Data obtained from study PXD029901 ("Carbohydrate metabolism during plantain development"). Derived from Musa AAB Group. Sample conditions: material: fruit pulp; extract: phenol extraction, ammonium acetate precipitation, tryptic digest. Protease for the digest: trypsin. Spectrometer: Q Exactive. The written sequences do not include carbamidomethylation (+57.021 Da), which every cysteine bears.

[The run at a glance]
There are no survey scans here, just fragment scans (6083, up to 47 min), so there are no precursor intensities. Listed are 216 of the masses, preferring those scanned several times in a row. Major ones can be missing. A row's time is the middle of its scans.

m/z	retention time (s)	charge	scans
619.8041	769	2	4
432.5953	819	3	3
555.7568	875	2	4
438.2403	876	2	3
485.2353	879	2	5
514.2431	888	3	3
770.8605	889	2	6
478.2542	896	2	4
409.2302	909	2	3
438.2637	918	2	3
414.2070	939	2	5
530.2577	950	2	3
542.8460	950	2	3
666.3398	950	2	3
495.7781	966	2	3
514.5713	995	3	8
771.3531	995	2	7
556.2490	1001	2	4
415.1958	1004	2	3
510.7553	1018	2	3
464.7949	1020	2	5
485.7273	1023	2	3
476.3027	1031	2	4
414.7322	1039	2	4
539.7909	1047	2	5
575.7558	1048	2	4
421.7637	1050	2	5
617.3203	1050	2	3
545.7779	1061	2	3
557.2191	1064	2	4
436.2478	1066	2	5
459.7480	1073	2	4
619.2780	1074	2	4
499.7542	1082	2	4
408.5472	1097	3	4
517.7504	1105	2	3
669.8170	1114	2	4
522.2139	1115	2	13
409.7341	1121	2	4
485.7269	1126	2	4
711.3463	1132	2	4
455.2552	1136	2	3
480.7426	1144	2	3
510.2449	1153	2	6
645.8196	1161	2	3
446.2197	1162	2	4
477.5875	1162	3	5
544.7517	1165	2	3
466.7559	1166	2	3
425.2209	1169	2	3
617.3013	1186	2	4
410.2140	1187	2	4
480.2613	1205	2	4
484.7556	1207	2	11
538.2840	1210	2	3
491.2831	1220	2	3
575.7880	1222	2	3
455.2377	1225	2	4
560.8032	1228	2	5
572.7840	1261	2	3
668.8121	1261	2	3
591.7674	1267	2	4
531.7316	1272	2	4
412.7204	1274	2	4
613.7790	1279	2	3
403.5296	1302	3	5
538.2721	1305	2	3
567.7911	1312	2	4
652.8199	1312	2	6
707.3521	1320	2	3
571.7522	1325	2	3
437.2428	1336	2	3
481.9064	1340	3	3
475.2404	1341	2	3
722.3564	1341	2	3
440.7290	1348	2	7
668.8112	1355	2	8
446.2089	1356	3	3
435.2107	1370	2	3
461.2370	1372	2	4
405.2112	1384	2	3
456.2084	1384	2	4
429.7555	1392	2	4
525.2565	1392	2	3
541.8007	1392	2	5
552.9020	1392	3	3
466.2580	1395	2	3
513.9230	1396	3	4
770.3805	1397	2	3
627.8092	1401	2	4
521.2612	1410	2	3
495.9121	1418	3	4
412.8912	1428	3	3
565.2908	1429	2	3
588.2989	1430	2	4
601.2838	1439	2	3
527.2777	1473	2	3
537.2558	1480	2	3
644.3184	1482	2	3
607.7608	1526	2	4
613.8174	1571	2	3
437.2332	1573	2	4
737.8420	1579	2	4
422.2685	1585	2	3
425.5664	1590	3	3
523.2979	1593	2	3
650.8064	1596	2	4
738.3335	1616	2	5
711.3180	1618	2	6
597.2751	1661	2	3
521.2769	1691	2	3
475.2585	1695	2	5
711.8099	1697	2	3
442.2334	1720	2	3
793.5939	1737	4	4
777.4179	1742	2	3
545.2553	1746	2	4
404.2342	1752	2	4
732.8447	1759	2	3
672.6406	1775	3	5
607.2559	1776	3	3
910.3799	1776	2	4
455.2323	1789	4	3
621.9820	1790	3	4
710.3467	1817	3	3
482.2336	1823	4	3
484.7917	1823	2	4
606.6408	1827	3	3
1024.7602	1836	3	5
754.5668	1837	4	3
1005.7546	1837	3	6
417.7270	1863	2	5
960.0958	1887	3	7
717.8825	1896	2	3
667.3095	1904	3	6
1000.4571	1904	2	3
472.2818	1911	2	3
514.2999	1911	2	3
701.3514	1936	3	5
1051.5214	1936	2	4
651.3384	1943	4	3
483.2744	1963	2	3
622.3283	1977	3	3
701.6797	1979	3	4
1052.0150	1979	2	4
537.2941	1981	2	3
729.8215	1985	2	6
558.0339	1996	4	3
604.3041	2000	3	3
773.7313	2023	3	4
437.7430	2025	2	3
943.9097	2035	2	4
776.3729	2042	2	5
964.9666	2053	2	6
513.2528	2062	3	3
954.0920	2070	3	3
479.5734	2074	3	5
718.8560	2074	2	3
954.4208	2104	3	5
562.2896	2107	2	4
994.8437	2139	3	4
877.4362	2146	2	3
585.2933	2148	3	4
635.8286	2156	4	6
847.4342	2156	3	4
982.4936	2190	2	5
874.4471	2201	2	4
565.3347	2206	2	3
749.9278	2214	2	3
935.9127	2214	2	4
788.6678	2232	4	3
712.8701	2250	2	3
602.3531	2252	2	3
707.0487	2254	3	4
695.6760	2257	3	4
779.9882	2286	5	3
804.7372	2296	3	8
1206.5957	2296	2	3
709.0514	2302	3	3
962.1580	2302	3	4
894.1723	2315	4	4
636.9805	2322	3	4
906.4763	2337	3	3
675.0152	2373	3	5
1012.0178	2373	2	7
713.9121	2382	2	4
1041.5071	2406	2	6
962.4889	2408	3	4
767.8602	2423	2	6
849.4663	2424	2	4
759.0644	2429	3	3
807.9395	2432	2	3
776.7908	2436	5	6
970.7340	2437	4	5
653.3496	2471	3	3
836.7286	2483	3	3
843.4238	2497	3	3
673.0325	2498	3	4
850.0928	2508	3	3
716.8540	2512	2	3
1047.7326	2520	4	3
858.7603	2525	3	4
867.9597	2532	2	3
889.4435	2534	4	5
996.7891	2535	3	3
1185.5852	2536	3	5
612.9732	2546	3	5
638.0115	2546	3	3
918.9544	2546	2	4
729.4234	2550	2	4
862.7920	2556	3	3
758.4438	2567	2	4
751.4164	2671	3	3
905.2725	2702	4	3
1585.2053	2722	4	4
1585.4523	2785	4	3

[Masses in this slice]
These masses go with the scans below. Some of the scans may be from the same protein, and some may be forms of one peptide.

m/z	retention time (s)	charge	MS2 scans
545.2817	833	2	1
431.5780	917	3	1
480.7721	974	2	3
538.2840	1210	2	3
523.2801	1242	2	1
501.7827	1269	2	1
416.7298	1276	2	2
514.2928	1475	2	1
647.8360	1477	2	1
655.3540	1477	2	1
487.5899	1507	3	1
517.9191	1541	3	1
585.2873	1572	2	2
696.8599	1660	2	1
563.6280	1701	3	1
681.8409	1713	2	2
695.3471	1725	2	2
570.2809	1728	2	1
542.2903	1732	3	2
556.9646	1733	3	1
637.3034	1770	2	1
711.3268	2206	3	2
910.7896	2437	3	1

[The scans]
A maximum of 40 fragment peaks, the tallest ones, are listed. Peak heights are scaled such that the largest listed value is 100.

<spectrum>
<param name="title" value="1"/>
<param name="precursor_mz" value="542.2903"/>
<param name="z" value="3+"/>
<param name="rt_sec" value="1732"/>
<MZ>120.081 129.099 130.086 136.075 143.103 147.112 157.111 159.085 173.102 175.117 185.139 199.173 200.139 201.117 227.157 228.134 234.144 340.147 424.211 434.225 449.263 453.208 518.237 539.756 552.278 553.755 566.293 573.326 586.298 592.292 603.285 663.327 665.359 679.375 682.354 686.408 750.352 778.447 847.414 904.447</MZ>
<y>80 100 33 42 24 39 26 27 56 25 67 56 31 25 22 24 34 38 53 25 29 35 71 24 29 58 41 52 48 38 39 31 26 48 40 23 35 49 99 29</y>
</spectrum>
What each peak is: y1 +K at 147.112; y2 +S at 234.144; y4 +AE at 434.225; y6 +SA at 592.292; y7 +A at 663.327; y9 +PS at 847.414; y9^2+ at 424.211; b5 at 566.293; b6 +L at 679.375; b7 +V at 778.447; y1-NH3 at 130.086; internal LDSH at 453.208
Possible sequences:
  LLDSHLVPSASAAESK	very high
Source protein: H15 domain-containing protein (MUK42_11221, A0A9E7GSI8, Musa troglodytarum)

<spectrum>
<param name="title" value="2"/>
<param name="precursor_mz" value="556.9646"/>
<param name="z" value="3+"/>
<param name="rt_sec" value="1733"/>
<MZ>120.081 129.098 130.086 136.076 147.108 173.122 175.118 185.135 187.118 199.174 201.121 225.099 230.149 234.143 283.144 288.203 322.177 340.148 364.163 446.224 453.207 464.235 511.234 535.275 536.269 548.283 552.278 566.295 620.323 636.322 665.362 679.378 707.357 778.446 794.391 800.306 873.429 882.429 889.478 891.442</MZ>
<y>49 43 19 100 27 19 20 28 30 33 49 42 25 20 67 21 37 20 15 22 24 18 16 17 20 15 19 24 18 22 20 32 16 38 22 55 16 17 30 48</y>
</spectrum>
What each peak is: y2 +SK at 234.143; y4 +TE at 464.235; y5 +A at 535.275; y6 +T at 636.322; y7 +A at 707.357; y8 +S at 794.391; y9 +P at 891.442; y9^2+ at 446.224; b5 at 566.295; b6 +L at 679.378; b7 +V at 778.446; y1-NH3 at 130.086; y9-H2O at 873.429; b5-H2O at 548.283; internal LDSH at 453.207
Possible sequences:
  LLDSHLVPSATATESK	very high
Source protein: a variant or close relative of H15 domain-containing protein (MUK42_11221, A0A9E7GSI8, Musa troglodytarum)

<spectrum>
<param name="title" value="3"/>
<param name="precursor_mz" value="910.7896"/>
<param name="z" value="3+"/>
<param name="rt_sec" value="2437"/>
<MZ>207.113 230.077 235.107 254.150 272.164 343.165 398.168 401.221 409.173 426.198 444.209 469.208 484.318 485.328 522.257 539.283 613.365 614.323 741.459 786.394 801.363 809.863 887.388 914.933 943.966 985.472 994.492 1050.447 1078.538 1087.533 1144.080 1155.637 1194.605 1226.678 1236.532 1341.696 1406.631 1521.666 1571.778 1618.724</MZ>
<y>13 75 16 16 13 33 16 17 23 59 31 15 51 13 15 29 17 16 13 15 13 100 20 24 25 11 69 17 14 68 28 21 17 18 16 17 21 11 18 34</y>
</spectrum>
What each peak is: y4 at 484.318; y5 +E at 613.365; y6 +K at 741.459; y10 at 1155.637; y11 +A at 1226.678; y12 +D at 1341.696; y14 +TE at 1571.778; y14^2+ at 786.394; y17^2+ +SDI at 943.966; y18^2+ +T at 994.492; y19^2+ +W at 1087.533; y20^2+ +L at 1144.080; y21^2+ +T at 1194.605; b2 +DN at 230.077; b3 +L at 343.165; b4 +T at 444.209; y18-H2O^2+ at 985.472; y19-H2O^2+ at 1078.538; b4-H2O at 426.198; b5-H2O at 539.283; internal TLW at 401.221
Possible sequences:
  DNLTLWTSDITEDAGDEIKEPLVR	very high
Source protein: a variant or close relative of H15 domain-containing protein (MUK42_11221, A0A9E7GSI8, Musa troglodytarum)

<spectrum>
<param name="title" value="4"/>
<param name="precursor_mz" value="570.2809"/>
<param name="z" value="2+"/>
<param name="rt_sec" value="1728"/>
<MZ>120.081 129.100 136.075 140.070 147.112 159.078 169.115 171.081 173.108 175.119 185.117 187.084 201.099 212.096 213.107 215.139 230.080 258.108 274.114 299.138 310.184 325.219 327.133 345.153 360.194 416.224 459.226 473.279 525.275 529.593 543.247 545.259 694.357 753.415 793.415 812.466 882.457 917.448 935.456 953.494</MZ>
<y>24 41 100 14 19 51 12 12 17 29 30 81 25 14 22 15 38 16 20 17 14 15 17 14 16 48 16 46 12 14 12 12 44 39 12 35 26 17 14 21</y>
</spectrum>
What each peak is: y1 +K at 147.112; y7 at 753.415; y8 +E at 882.457; y9 +A at 953.494; b3 +DAA at 258.108; a2 at 159.078; immonium Y at 136.075
Possible sequences:
  DAAESTLAAYK	high
Source protein: a variant or close relative of H15 domain-containing protein (MUK42_11221, A0A9E7GSI8, Musa troglodytarum)

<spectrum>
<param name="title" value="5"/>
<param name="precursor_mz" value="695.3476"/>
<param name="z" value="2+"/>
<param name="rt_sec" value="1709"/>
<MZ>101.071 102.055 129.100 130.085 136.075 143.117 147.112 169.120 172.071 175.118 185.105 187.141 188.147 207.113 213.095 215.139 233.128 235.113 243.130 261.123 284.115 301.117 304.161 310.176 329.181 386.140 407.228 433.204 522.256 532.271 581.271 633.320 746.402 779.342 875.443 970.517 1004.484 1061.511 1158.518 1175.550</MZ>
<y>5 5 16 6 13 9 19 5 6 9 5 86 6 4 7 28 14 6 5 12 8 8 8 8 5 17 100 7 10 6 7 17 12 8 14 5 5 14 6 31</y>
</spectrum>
What each peak is: y1 +R at 175.118; y2 +E at 304.161; y3 +E at 433.204; y4 +V at 532.271; y5 +T at 633.320; y6 +L at 746.402; y7 +E at 875.443; y8 +E at 1004.484; y9 +G at 1061.511; y10 +N at 1175.550; b2 +TI at 215.139; b3 +N at 329.181; y9-H2O^2+ at 522.256; y10-NH3 at 1158.518; a2 at 187.141; internal NG at 172.071; immonium E at 102.055
Possible sequences:
  TINGEELTVEER	very high
Source protein: a variant or close relative of H15 domain-containing protein (MUK42_11221, A0A9E7GSI8, Musa troglodytarum)

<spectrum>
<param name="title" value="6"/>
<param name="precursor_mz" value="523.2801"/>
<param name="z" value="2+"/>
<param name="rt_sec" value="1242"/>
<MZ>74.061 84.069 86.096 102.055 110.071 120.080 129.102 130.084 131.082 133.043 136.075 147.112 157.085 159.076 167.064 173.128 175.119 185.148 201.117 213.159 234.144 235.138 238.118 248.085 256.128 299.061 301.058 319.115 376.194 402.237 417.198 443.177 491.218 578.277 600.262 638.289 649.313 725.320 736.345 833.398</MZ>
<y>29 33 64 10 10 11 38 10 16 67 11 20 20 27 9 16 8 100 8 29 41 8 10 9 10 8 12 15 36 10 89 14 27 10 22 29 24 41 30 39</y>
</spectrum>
What each peak is: y1 +K at 147.112; y2 +S at 234.144; y6 at 578.277; y7 +A at 649.313; y8 +S at 736.345; y9 +P at 833.398; y9^2+ at 417.198; b2 +LV at 213.159; y1-H2O at 129.102; y1-NH3 at 130.084; internal PSA-H2O at 238.118; internal PSA at 256.128; immonium L/I at 86.096
Possible sequences:
  LVPSASAADSK	very high
Source protein: a variant or close relative of H15 domain-containing protein (MUK42_11221, A0A9E7GSI8, Musa troglodytarum)

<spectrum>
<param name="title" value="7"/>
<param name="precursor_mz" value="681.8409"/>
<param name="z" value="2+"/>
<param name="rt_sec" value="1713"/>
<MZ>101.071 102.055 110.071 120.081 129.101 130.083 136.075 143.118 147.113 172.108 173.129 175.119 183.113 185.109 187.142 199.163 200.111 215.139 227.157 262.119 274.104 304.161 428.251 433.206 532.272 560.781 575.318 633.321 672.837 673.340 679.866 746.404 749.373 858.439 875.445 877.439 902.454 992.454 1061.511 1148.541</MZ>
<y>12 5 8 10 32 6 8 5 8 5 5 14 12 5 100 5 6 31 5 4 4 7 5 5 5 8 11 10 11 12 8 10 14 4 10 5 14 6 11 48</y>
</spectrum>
What each peak is: y1 +R at 175.119; y2 +E at 304.161; y3 +E at 433.206; y4 +V at 532.272; y5 +T at 633.321; y6 +L at 746.404; y7 +E at 875.445; y9 +GE at 1061.511; y10 +S at 1148.541; b2 +TI at 215.139; a2 at 187.142; precursor-H2O^2+ at 672.837; internal SGE at 274.104; immonium E at 102.055; precursor-H2O^2+ M+1 at 673.340
Possible sequences:
  TISGEELTVEER	very high
Source protein: H15 domain-containing protein (MUK42_11221, A0A9E7GSI8, Musa troglodytarum)

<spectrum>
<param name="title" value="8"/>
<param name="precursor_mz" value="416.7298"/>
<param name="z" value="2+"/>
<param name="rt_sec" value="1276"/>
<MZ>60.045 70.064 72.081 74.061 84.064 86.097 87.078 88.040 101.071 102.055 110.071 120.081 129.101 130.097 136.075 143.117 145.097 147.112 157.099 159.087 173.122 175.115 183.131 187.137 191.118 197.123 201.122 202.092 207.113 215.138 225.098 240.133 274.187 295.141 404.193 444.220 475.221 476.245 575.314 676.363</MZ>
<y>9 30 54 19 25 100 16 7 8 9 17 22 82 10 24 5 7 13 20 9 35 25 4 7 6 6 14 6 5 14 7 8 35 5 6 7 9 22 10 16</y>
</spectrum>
What each peak is: y2 +VR at 274.187; y4 +SD at 476.245; y5 +V at 575.314; y6 +T at 676.363; b2 +GV at 157.099; b3-H2O at 240.133; a2 at 129.101; immonium S at 60.045; immonium V at 72.081; immonium T at 74.061; immonium D at 88.040
Possible sequences:
  GVTVSDVR	very high
Source protein: (wild Malaysian banana) hypothetical protein (GSMUA_37070.1, A0A8D7FIF3, Musa acuminata)

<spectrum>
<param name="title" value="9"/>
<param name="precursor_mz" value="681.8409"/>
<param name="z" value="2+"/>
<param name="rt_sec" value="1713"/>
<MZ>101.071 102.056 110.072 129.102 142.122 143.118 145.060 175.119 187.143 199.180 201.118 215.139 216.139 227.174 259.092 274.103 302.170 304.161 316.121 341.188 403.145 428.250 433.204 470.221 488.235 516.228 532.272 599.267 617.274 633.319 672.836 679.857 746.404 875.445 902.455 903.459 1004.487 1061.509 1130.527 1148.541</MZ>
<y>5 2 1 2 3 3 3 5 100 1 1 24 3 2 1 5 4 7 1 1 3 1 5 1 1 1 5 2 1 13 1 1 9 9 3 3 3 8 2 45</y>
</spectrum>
Same precursor as scan 7 and at about the same time. The peaks in common include scan 7's y2, y3, y4, y5, y6, y7, y9 and y10.
What each peak is: y1 +R at 175.119; y2 +E at 304.161; y3 +E at 433.204; y4 +V at 532.272; y5 +T at 633.319; y6 +L at 746.404; y7 +E at 875.445; y8 +E at 1004.487; y9 +G at 1061.509; y10 +S at 1148.541; b2 +TI at 215.139; b3 +S at 302.170; b5 +GE at 488.235; b6 +E at 617.274; y10-H2O at 1130.527; b5-H2O at 470.221; b6-H2O at 599.267; a2 at 187.143; precursor-H2O^2+ at 672.836; internal SG at 145.060; internal EE at 259.092; internal SGE at 274.103; internal SGEE at 403.145; immonium E at 102.056
Possible sequences:
  TISGEELTVEER	very high
Source protein: H15 domain-containing protein (MUK42_11221, A0A9E7GSI8, Musa troglodytarum)

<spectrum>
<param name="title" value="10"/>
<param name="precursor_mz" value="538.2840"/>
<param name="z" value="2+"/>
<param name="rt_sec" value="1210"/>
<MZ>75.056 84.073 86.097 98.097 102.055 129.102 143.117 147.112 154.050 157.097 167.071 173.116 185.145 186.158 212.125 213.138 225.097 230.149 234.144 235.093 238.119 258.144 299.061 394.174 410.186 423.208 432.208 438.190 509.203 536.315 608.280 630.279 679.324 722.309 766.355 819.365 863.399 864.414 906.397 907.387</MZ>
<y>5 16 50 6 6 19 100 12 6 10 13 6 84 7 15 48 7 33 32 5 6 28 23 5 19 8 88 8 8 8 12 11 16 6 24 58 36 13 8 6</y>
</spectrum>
What each peak is: y1 +K at 147.112; y2 +S at 234.144; y6 at 608.280; y7 +A at 679.324; y8 +S at 766.355; y9 +P at 863.399; y9^2+ at 432.208; y1-H2O at 129.102; y9-H2O^2+ at 423.208; immonium L/I at 86.097
Possible sequences:
  LVPSASATDSK	very high
Source protein: a variant or close relative of H15 domain-containing protein (MUK42_11221, A0A9E7GSI8, Musa troglodytarum)

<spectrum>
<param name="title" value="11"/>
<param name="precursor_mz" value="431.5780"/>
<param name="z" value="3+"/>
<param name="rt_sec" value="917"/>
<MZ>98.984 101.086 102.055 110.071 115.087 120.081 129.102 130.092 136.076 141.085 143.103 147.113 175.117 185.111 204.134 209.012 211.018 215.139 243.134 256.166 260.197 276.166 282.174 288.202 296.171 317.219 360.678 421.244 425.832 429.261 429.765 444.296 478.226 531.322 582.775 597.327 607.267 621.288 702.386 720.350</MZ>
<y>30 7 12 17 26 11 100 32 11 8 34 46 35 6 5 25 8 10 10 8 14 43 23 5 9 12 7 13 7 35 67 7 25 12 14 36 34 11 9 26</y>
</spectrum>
What each peak is: y1 +R at 175.117; y2 +I at 288.202; y4 +GV at 444.296; y5 +S at 531.322; y7 +GN at 702.386; y11^2+ at 597.327; b5^2+ at 296.171; immonium H at 110.071
Possible sequences:
  VTRPHGNSGVIR	very high
Source protein: (wild Malaysian banana) hypothetical protein (GSMUA_169770.1, A0A804JK39, Musa acuminata)

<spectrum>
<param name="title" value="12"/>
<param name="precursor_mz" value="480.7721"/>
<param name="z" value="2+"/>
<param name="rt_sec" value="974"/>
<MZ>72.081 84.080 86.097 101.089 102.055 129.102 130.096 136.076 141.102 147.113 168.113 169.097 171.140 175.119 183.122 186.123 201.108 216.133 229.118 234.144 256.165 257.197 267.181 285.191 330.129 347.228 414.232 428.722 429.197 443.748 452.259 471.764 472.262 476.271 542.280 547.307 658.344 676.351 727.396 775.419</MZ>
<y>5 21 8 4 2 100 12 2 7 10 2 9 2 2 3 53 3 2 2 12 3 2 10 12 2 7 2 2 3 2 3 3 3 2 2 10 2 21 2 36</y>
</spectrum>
What each peak is: y1 +K at 147.113; y2 +S at 234.144; y3 +L at 347.228; y4 +E at 476.271; y5 +A at 547.307; y6 +E at 676.351; y7 +V at 775.419; y8^2+ +K at 452.259; b2 +GK at 186.123; b3 +V at 285.191; b4 +E at 414.232; b7 +AEL at 727.396; y1-H2O at 129.102; y2-H2O at 216.133; y6-H2O at 658.344; y8-NH3^2+ at 443.748; b2-H2O at 168.113; b2-NH3 at 169.097; b3-H2O at 267.181; a3 at 257.197; precursor-H2O^2+ at 471.764; precursor-NH3^2+ at 472.262; internal VE at 229.118; internal EAE at 330.129; internal VEAE at 429.197; immonium V at 72.081; immonium K-NH3 at 84.080; immonium L/I at 86.097; immonium E at 102.055
Possible sequences:
  GKVEAELSK	very high
Source protein: a variant or close relative of H15 domain-containing protein (MUK42_11221, A0A9E7GSI8, Musa troglodytarum)

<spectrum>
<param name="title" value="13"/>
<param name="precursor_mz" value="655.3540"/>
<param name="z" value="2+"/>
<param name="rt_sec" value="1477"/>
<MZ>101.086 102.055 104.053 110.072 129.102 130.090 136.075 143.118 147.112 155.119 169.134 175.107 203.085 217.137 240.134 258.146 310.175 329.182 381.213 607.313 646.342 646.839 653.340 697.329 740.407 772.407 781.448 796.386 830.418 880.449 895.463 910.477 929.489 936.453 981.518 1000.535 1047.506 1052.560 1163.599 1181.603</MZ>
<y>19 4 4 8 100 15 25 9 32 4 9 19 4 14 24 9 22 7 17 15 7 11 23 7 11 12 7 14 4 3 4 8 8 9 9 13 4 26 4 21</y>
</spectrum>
What each peak is: y1 +K at 147.112; y2 +Y at 310.175; y3 +A at 381.213; y7 at 781.448; y8 +E at 910.477; y9 +A at 981.518; y10 +A at 1052.560; y11 +E at 1181.603; b2 +KE at 258.146; b3 +A at 329.182; b8 at 830.418; b9 +V at 929.489; b10 +A at 1000.535; b11 +Y at 1163.599; y1-H2O at 129.102; b2-H2O at 240.134; precursor-H2O^2+ at 646.342; precursor-NH3^2+ at 646.839; immonium E at 102.055; immonium Y at 136.075
Possible sequences:
  KEAAESTLVAYK	very high
Source protein: H15 domain-containing protein (MUK42_11221, A0A9E7GSI8, Musa troglodytarum)

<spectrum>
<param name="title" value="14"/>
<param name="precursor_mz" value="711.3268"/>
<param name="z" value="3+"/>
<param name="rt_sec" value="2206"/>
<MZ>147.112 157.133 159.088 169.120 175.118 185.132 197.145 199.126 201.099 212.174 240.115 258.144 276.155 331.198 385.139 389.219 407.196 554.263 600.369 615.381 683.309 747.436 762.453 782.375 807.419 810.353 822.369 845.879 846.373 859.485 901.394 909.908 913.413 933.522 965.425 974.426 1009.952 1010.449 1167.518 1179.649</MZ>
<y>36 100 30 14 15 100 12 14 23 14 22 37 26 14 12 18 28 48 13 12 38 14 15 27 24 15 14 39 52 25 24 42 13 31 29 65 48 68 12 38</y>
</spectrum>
What each peak is: y1 +K at 147.112; y2 +E at 276.155; y3 +M at 407.196; y4 +F at 554.263; y5 +E at 683.309; y6 +V at 782.375; y7 +M at 913.413; y12^2+ at 810.353; y13^2+ +A at 845.879; y14^2+ +Q at 909.908; y15^2+ +E at 974.426; y16^2+ +A at 1009.952; y2-H2O at 258.144; y14-NH3^2+ at 901.394; y15-H2O^2+ at 965.425; a2 at 157.133; y16^2+ M+1 at 1010.449
Possible sequences:
  LAEQAERYEEMVEFMEK	very high
Source protein: H15 domain-containing protein (MUK42_11221, A0A9E7GSI8, Musa troglodytarum)

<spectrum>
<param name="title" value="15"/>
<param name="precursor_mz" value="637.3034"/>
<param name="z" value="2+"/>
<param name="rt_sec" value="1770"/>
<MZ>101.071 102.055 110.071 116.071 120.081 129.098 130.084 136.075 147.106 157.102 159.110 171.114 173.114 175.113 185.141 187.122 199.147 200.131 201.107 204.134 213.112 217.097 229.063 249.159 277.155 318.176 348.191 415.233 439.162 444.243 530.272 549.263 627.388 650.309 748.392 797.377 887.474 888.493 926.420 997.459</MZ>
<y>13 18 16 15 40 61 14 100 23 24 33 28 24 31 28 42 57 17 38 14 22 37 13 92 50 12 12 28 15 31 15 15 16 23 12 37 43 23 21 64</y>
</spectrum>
What each peak is: y5 at 549.263; y6 +T at 650.309; y7 +F at 797.377; y8 +E at 926.420; y9 +A at 997.459; b2 +YL at 277.155; b3 +A at 348.191; a2 at 249.159; immonium E at 102.055; immonium F at 120.081; immonium Y at 136.075
Possible sequences:
  YLAEFTTGSER	high
Source protein: (wild Malaysian banana) hypothetical protein (GSMUA_327150.1, A0A804KZZ4, Musa acuminata)

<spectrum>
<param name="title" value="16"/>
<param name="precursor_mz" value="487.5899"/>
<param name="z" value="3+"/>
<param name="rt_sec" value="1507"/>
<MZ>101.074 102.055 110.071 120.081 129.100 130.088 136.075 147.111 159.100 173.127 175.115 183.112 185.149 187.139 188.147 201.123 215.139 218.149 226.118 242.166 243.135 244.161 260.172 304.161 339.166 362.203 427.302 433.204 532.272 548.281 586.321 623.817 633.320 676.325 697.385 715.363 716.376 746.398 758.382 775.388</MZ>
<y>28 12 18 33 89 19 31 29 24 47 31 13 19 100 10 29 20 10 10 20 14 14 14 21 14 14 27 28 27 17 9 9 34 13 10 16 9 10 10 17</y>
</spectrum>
What each peak is: y2 +ER at 304.161; y3 +E at 433.204; y4 +V at 532.272; y5 +T at 633.320; y6 +L at 746.398; y10^2+ at 623.817; b2 +TI at 215.139; b5 +NKE at 586.321; b6 +E at 715.363; immonium E at 102.055
Possible sequences:
  TINKEELTVEER	very high
Source protein: a variant or close relative of H15 domain-containing protein (MUK42_11221, A0A9E7GSI8, Musa troglodytarum)

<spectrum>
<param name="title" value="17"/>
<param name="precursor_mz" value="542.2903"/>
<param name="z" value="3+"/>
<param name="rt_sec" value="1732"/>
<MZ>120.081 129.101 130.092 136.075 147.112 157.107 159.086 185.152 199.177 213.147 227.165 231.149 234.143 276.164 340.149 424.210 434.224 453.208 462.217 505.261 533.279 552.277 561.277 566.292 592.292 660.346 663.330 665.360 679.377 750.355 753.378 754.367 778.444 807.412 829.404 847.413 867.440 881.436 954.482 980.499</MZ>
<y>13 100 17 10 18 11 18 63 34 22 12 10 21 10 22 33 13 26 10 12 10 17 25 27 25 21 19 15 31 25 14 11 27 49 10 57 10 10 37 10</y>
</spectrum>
The same precursor as scan 1 and at about the same time. Shared peaks include that scan's b7, y1, y2, y4, y6, y7, y9 and y9^2+.
What each peak is: y1 +K at 147.112; y2 +S at 234.143; y4 +AE at 434.224; y5 +A at 505.261; y6 +S at 592.292; y7 +A at 663.330; y8 +S at 750.355; y9 +P at 847.413; y9^2+ at 424.210; b5 at 566.292; b6 +L at 679.377; b7 +V at 778.444; y1-H2O at 129.101; y9-H2O at 829.404; a2 at 199.177; internal LDSH at 453.208
Possible sequences:
  LLDSHLVPSASAAESK	very high
Source protein: H15 domain-containing protein (MUK42_11221, A0A9E7GSI8, Musa troglodytarum)

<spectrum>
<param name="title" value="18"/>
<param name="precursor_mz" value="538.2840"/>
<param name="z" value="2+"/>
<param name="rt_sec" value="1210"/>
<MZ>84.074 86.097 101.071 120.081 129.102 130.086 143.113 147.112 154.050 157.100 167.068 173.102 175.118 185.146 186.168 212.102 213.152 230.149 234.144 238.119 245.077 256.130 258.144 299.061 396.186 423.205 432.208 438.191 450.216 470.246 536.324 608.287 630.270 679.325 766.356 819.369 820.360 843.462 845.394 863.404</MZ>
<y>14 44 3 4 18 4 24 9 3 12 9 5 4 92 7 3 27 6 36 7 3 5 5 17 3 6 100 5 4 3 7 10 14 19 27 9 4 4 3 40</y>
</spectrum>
The same precursor as scan 10 and at about the same time. The peaks in common include that scan's y1, y2, y6, y7, y8, y9 and y9^2+.
What each peak is: y1 +K at 147.112; y2 +S at 234.144; y4 +TD at 450.216; y6 +SA at 608.287; y7 +A at 679.325; y8 +S at 766.356; y9 +P at 863.404; y9^2+ at 432.208; y1-H2O at 129.102; y1-NH3 at 130.086; y9-H2O at 845.394; y9-H2O^2+ at 423.205; internal PSA-H2O at 238.119; internal PSA at 256.130; immonium L/I at 86.097
Possible sequences:
  LVPSASATDSK	very high
Source protein: a variant or close relative of H15 domain-containing protein (MUK42_11221, A0A9E7GSI8, Musa troglodytarum)

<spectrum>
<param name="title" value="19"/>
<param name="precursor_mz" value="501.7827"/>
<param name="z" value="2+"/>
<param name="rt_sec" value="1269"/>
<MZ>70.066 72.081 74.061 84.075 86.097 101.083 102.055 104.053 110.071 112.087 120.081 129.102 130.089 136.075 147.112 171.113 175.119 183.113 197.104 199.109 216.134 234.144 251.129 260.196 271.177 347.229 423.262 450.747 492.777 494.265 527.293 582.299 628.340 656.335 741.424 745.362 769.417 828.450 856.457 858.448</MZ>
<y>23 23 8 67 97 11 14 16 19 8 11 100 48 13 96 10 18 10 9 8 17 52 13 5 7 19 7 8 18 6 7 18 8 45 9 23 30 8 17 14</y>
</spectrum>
What each peak is: y1 +K at 147.112; y2 +S at 234.144; y3 +L at 347.229; b5 at 527.293; b6 +E at 656.335; b7 +L at 769.417; b8 +S at 856.457; y1-H2O at 129.102; y2-H2O at 216.134; b2-NH3 at 197.104; a6 at 628.340; a7 at 741.424; a8 at 828.450; precursor-H2O^2+ at 492.777; immonium L/I at 86.097; immonium E at 102.055; immonium R-NH3 at 112.087
Possible sequences:
  GRIEAELSK	very high
Source protein: H15 domain-containing protein (MUK42_11221, A0A9E7GSI8, Musa troglodytarum)

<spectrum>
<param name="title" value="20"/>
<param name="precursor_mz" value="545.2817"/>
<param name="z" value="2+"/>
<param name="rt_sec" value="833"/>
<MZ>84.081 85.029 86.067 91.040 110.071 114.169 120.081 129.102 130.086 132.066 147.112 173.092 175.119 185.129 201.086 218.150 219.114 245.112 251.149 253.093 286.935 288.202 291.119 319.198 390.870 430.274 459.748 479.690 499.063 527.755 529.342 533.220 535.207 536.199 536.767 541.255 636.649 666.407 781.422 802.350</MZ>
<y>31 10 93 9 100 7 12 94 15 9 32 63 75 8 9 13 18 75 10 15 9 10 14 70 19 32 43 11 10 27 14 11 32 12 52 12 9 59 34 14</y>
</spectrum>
What each peak is: y1 +R at 175.119; y2 +I at 288.202; y4 +AA at 430.274; y5 +V at 529.342; y6 +H at 666.407; y7 +D at 781.422; y8^2+ +H at 459.748; b8 at 802.350; b3-H2O at 291.119; precursor-NH3^2+ at 536.767; immonium H at 110.071
Possible sequences:
  GNHDHVAAIR	very high
Source protein: a variant or close relative of H15 domain-containing protein (MUK42_11221, A0A9E7GSI8, Musa troglodytarum)

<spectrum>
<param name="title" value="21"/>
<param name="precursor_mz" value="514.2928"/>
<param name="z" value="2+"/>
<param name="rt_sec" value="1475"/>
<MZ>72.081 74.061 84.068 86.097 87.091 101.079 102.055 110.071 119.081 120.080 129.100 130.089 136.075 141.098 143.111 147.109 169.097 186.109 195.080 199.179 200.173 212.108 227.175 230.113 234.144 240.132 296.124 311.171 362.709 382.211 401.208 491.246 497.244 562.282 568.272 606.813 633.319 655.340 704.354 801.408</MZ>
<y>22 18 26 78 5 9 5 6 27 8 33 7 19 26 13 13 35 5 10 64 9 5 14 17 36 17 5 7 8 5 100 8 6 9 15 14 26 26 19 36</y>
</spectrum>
What each peak is: y2 +SK at 234.144; y5 +AAD at 491.246; y6 +A at 562.282; y7 +A at 633.319; y8 +A at 704.354; y9 +P at 801.408; y9^2+ at 401.208; b2 +LI at 227.175; a2 at 199.179; internal PA at 169.097; internal PAA at 240.132; internal PAAA at 311.171; immonium L/I at 86.097
Possible sequences:
  LIPAAAAADSK	very high
Source protein: (wild Malaysian banana) hypothetical protein (GSMUA_327150.1, A0A804KZZ4, Musa acuminata)

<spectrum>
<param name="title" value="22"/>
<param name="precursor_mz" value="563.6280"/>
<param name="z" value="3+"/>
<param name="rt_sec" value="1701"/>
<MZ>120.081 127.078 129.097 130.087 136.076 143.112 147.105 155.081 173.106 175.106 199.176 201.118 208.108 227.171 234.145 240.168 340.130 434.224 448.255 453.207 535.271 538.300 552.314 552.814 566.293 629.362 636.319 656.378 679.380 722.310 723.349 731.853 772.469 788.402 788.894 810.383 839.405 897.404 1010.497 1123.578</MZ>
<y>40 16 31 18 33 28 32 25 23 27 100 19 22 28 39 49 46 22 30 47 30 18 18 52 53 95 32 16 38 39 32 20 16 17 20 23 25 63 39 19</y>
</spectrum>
What each peak is: y2 +SK at 234.145; y4 +AE at 434.224; y5 +T at 535.271; y6 +T at 636.319; y7 +S at 723.349; y8 +S at 810.383; y10 +IS at 1010.497; y11 +L at 1123.578; y14^2+ +DSH at 731.853; y15^2+ +L at 788.402; b5 at 566.293; b6 +L at 679.380; y1-NH3 at 130.087; a5 at 538.300; internal LDSH at 453.207
Possible sequences:
  LLDSHLISSSTTAESK	very high
Source protein: a variant or close relative of H15 domain-containing protein (MUK42_11221, A0A9E7GSI8, Musa troglodytarum)

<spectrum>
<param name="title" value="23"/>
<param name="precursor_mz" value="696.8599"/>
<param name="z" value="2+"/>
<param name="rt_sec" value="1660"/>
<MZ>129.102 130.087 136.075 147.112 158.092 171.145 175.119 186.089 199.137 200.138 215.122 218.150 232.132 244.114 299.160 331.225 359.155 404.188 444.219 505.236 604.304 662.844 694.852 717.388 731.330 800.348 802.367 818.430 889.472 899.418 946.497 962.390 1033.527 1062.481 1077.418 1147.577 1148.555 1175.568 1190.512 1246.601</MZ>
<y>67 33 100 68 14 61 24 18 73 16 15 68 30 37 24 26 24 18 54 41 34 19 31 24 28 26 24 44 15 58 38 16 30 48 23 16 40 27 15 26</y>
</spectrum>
What each peak is: y1 +K at 147.112; y2 +A at 218.150; b7 at 800.348; b8 +V at 899.418; b9 +Y at 1062.481; b10 +L at 1175.568; b11 +A at 1246.601; y1-H2O at 129.102; y1-NH3 at 130.087; y2-H2O at 200.138; y7-H2O at 818.430; a10 at 1147.577; internal GTRE at 444.219; immonium Y at 136.075
Possible sequences:
  (+42.01)-AGTREENVYLAK	high
Source protein: a variant or close relative of H15 domain-containing protein (MUK42_11221, A0A9E7GSI8, Musa troglodytarum)
Probably mixed in: SGVDSGATLVTGGDR (2+, m/z 696.34): y1 at 175.119; b4 at 359.155; y4 at 404.188; y5 at 505.236; y6 at 604.304; y7 at 717.388; y9 at 889.472; y10 at 946.497; y11 at 1033.527; y12 at 1148.555

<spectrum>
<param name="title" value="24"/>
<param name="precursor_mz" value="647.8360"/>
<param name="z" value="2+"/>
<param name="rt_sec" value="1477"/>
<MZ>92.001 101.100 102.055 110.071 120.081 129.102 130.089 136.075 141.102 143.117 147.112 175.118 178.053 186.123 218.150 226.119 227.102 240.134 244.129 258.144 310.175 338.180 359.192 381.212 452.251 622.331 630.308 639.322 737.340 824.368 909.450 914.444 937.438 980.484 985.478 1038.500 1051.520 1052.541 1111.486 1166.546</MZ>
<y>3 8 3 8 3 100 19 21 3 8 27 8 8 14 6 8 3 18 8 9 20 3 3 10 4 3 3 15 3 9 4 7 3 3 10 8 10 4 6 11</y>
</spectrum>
What each peak is: y1 +K at 147.112; y2 +Y at 310.175; y3 +A at 381.212; y4 +A at 452.251; y8 at 909.450; y11 +DAA at 1166.546; b2 +KD at 244.129; b9 at 914.444; b10 +A at 985.478; y1-H2O at 129.102; y1-NH3 at 130.089; b2-H2O at 226.119; b2-NH3 at 227.102; precursor-NH3^2+ at 639.322; immonium E at 102.055; immonium Y at 136.075
Possible sequences:
  KDAAENTLAAYK	very high
Source protein: (wild Malaysian banana) hypothetical protein (GSMUA_327150.1, A0A804KZZ4, Musa acuminata)

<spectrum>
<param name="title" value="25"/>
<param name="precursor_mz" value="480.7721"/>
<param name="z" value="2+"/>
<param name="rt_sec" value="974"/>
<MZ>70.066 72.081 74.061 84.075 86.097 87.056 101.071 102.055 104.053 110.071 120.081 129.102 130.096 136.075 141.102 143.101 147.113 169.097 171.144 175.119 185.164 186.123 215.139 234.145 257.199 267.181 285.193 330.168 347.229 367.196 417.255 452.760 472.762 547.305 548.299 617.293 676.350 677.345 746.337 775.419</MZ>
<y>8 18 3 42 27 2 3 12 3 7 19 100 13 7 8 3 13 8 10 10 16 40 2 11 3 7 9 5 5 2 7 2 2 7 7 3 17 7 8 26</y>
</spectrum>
Same precursor as scan 12 and at about the same time. Recurring here: that scan's b2, b3, y1, y2, y3, y5, y6 and y7.
What each peak is: y1 +K at 147.113; y2 +S at 234.145; y3 +L at 347.229; y5 +AE at 547.305; y6 +E at 676.350; y7 +V at 775.419; b2 +GK at 186.123; b3 +V at 285.193; y1-H2O at 129.102; y6-NH3^2+ at 330.168; b2-NH3 at 169.097; b3-H2O at 267.181; a3 at 257.199; immonium V at 72.081; immonium L/I at 86.097; immonium E at 102.055
Possible sequences:
  GKVEAELSK	very high
Source protein: a variant or close relative of H15 domain-containing protein (MUK42_11221, A0A9E7GSI8, Musa troglodytarum)

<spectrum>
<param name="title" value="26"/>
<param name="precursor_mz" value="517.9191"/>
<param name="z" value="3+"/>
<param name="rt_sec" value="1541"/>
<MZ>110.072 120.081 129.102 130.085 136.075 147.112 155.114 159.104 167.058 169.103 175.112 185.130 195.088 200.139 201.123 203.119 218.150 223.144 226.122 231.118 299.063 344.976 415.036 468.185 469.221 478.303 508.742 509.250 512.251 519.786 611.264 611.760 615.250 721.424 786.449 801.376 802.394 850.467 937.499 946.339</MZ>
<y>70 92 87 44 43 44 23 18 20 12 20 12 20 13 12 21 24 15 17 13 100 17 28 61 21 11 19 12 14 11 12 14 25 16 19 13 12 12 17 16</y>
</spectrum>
What each peak is: y1 +K at 147.112; y2 +A at 218.150; y4 +FI at 478.303; y6 +DK at 721.424; y7 +E at 850.467; y8 +S at 937.499; b2 +HG at 195.088; b5 +GSE at 468.185; b6 +F at 615.250; b11^2+ at 611.264; y1-H2O at 129.102; y1-NH3 at 130.085; y2-H2O at 200.139; y2-NH3 at 201.123; precursor-NH3^3+ at 512.251; internal IA at 185.130; immonium H at 110.072; immonium F at 120.081
Possible sequences:
  HGGSEFSEDKFIAK	very high
Source protein: (wild Malaysian banana) hypothetical protein (GSMUA_37070.1, A0A8D7FIF3, Musa acuminata)

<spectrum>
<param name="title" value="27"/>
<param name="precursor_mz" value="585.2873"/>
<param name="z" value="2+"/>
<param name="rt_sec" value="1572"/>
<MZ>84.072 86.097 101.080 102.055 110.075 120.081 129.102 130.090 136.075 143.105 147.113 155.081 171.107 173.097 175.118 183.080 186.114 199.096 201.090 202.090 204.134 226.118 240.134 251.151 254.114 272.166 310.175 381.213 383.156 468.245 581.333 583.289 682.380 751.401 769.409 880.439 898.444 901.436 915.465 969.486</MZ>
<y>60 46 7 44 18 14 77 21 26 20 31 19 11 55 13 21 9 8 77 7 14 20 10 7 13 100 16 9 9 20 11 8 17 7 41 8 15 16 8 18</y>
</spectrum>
What each peak is: y1 +K at 147.113; y2 +Y at 310.175; y3 +A at 381.213; y4 +S at 468.245; y5 +L at 581.333; y6 +T at 682.380; y7 +S at 769.409; y8 +E at 898.444; y9 +A at 969.486; b2 +EA at 201.090; y1-H2O at 129.102; y7-H2O at 751.401; y8-H2O at 880.439; b2-H2O at 183.080; b3-H2O at 254.114; b4-H2O at 383.156; a1 at 102.055; immonium L/I at 86.097; immonium Y at 136.075
Possible sequences:
  EAAESTLSAYK	very high
Source protein: a variant or close relative of H15 domain-containing protein (MUK42_11221, A0A9E7GSI8, Musa troglodytarum)

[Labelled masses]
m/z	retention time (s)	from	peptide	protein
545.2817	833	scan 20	GNHDHVAAIR	a variant or close relative of H15 domain-containing protein (A0A9E7GSI8)
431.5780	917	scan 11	VTRPHGNSGVIR	(wild Malaysian banana) hypothetical protein (A0A804JK39)
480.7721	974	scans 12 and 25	GKVEAELSK	a variant or close relative of H15 domain-containing protein (A0A9E7GSI8)
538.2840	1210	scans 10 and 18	LVPSASATDSK	a variant or close relative of H15 domain-containing protein (A0A9E7GSI8)
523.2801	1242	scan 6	LVPSASAADSK	a variant or close relative of H15 domain-containing protein (A0A9E7GSI8)
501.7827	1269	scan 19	GRIEAELSK	H15 domain-containing protein (A0A9E7GSI8)
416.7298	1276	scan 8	GVTVSDVR	(wild Malaysian banana) hypothetical protein (A0A8D7FIF3)
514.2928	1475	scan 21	LIPAAAAADSK	(wild Malaysian banana) hypothetical protein (A0A804KZZ4)
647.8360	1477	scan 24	KDAAENTLAAYK	(wild Malaysian banana) hypothetical protein (A0A804KZZ4)
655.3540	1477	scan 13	KEAAESTLVAYK	H15 domain-containing protein (A0A9E7GSI8)
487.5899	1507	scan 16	TINKEELTVEER	a variant or close relative of H15 domain-containing protein (A0A9E7GSI8)
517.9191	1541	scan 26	HGGSEFSEDKFIAK	(wild Malaysian banana) hypothetical protein (A0A8D7FIF3)
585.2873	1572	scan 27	EAAESTLSAYK	a variant or close relative of H15 domain-containing protein (A0A9E7GSI8)
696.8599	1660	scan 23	(+42.01)-AGTREENVYLAK	a variant or close relative of H15 domain-containing protein (A0A9E7GSI8)
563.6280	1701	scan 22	LLDSHLISSSTTAESK	a variant or close relative of H15 domain-containing protein (A0A9E7GSI8)
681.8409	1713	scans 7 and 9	TISGEELTVEER	H15 domain-containing protein (A0A9E7GSI8)
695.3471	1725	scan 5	TINGEELTVEER	a variant or close relative of H15 domain-containing protein (A0A9E7GSI8)
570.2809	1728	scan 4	DAAESTLAAYK	a variant or close relative of H15 domain-containing protein (A0A9E7GSI8)
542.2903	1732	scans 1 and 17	LLDSHLVPSASAAESK	H15 domain-containing protein (A0A9E7GSI8)
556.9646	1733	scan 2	LLDSHLVPSATATESK	a variant or close relative of H15 domain-containing protein (A0A9E7GSI8)
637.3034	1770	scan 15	YLAEFTTGSER	(wild Malaysian banana) hypothetical protein (A0A804KZZ4)
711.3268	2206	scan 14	LAEQAERYEEMVEFMEK	H15 domain-containing protein (A0A9E7GSI8)
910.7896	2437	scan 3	DNLTLWTSDITEDAGDEIKEPLVR	a variant or close relative of H15 domain-containing protein (A0A9E7GSI8)

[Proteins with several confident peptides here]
- Scans 1, 2, 3, 4, 5, 6, 7, 9, 10, 12, 13, 14, 16, 17, 18, 19, 20, 22, 23, 25 and 27: 17 peptides of H15 domain-containing protein (MUK42_11221, A0A9E7GSI8, Musa troglodytarum) or of its close relatives.
- Scans 8 and 26: 2 peptides of (wild Malaysian banana) hypothetical protein (GSMUA_37070.1, A0A8D7FIF3, Musa acuminata). These scans cover residues 104-111 and 123-136 of its 207 residues.
- Scans 15, 21 and 24: 3 peptides of (wild Malaysian banana) hypothetical protein (GSMUA_327150.1, A0A804KZZ4, Musa acuminata). These scans cover residues 112-122 and 135-157 of its 256 residues.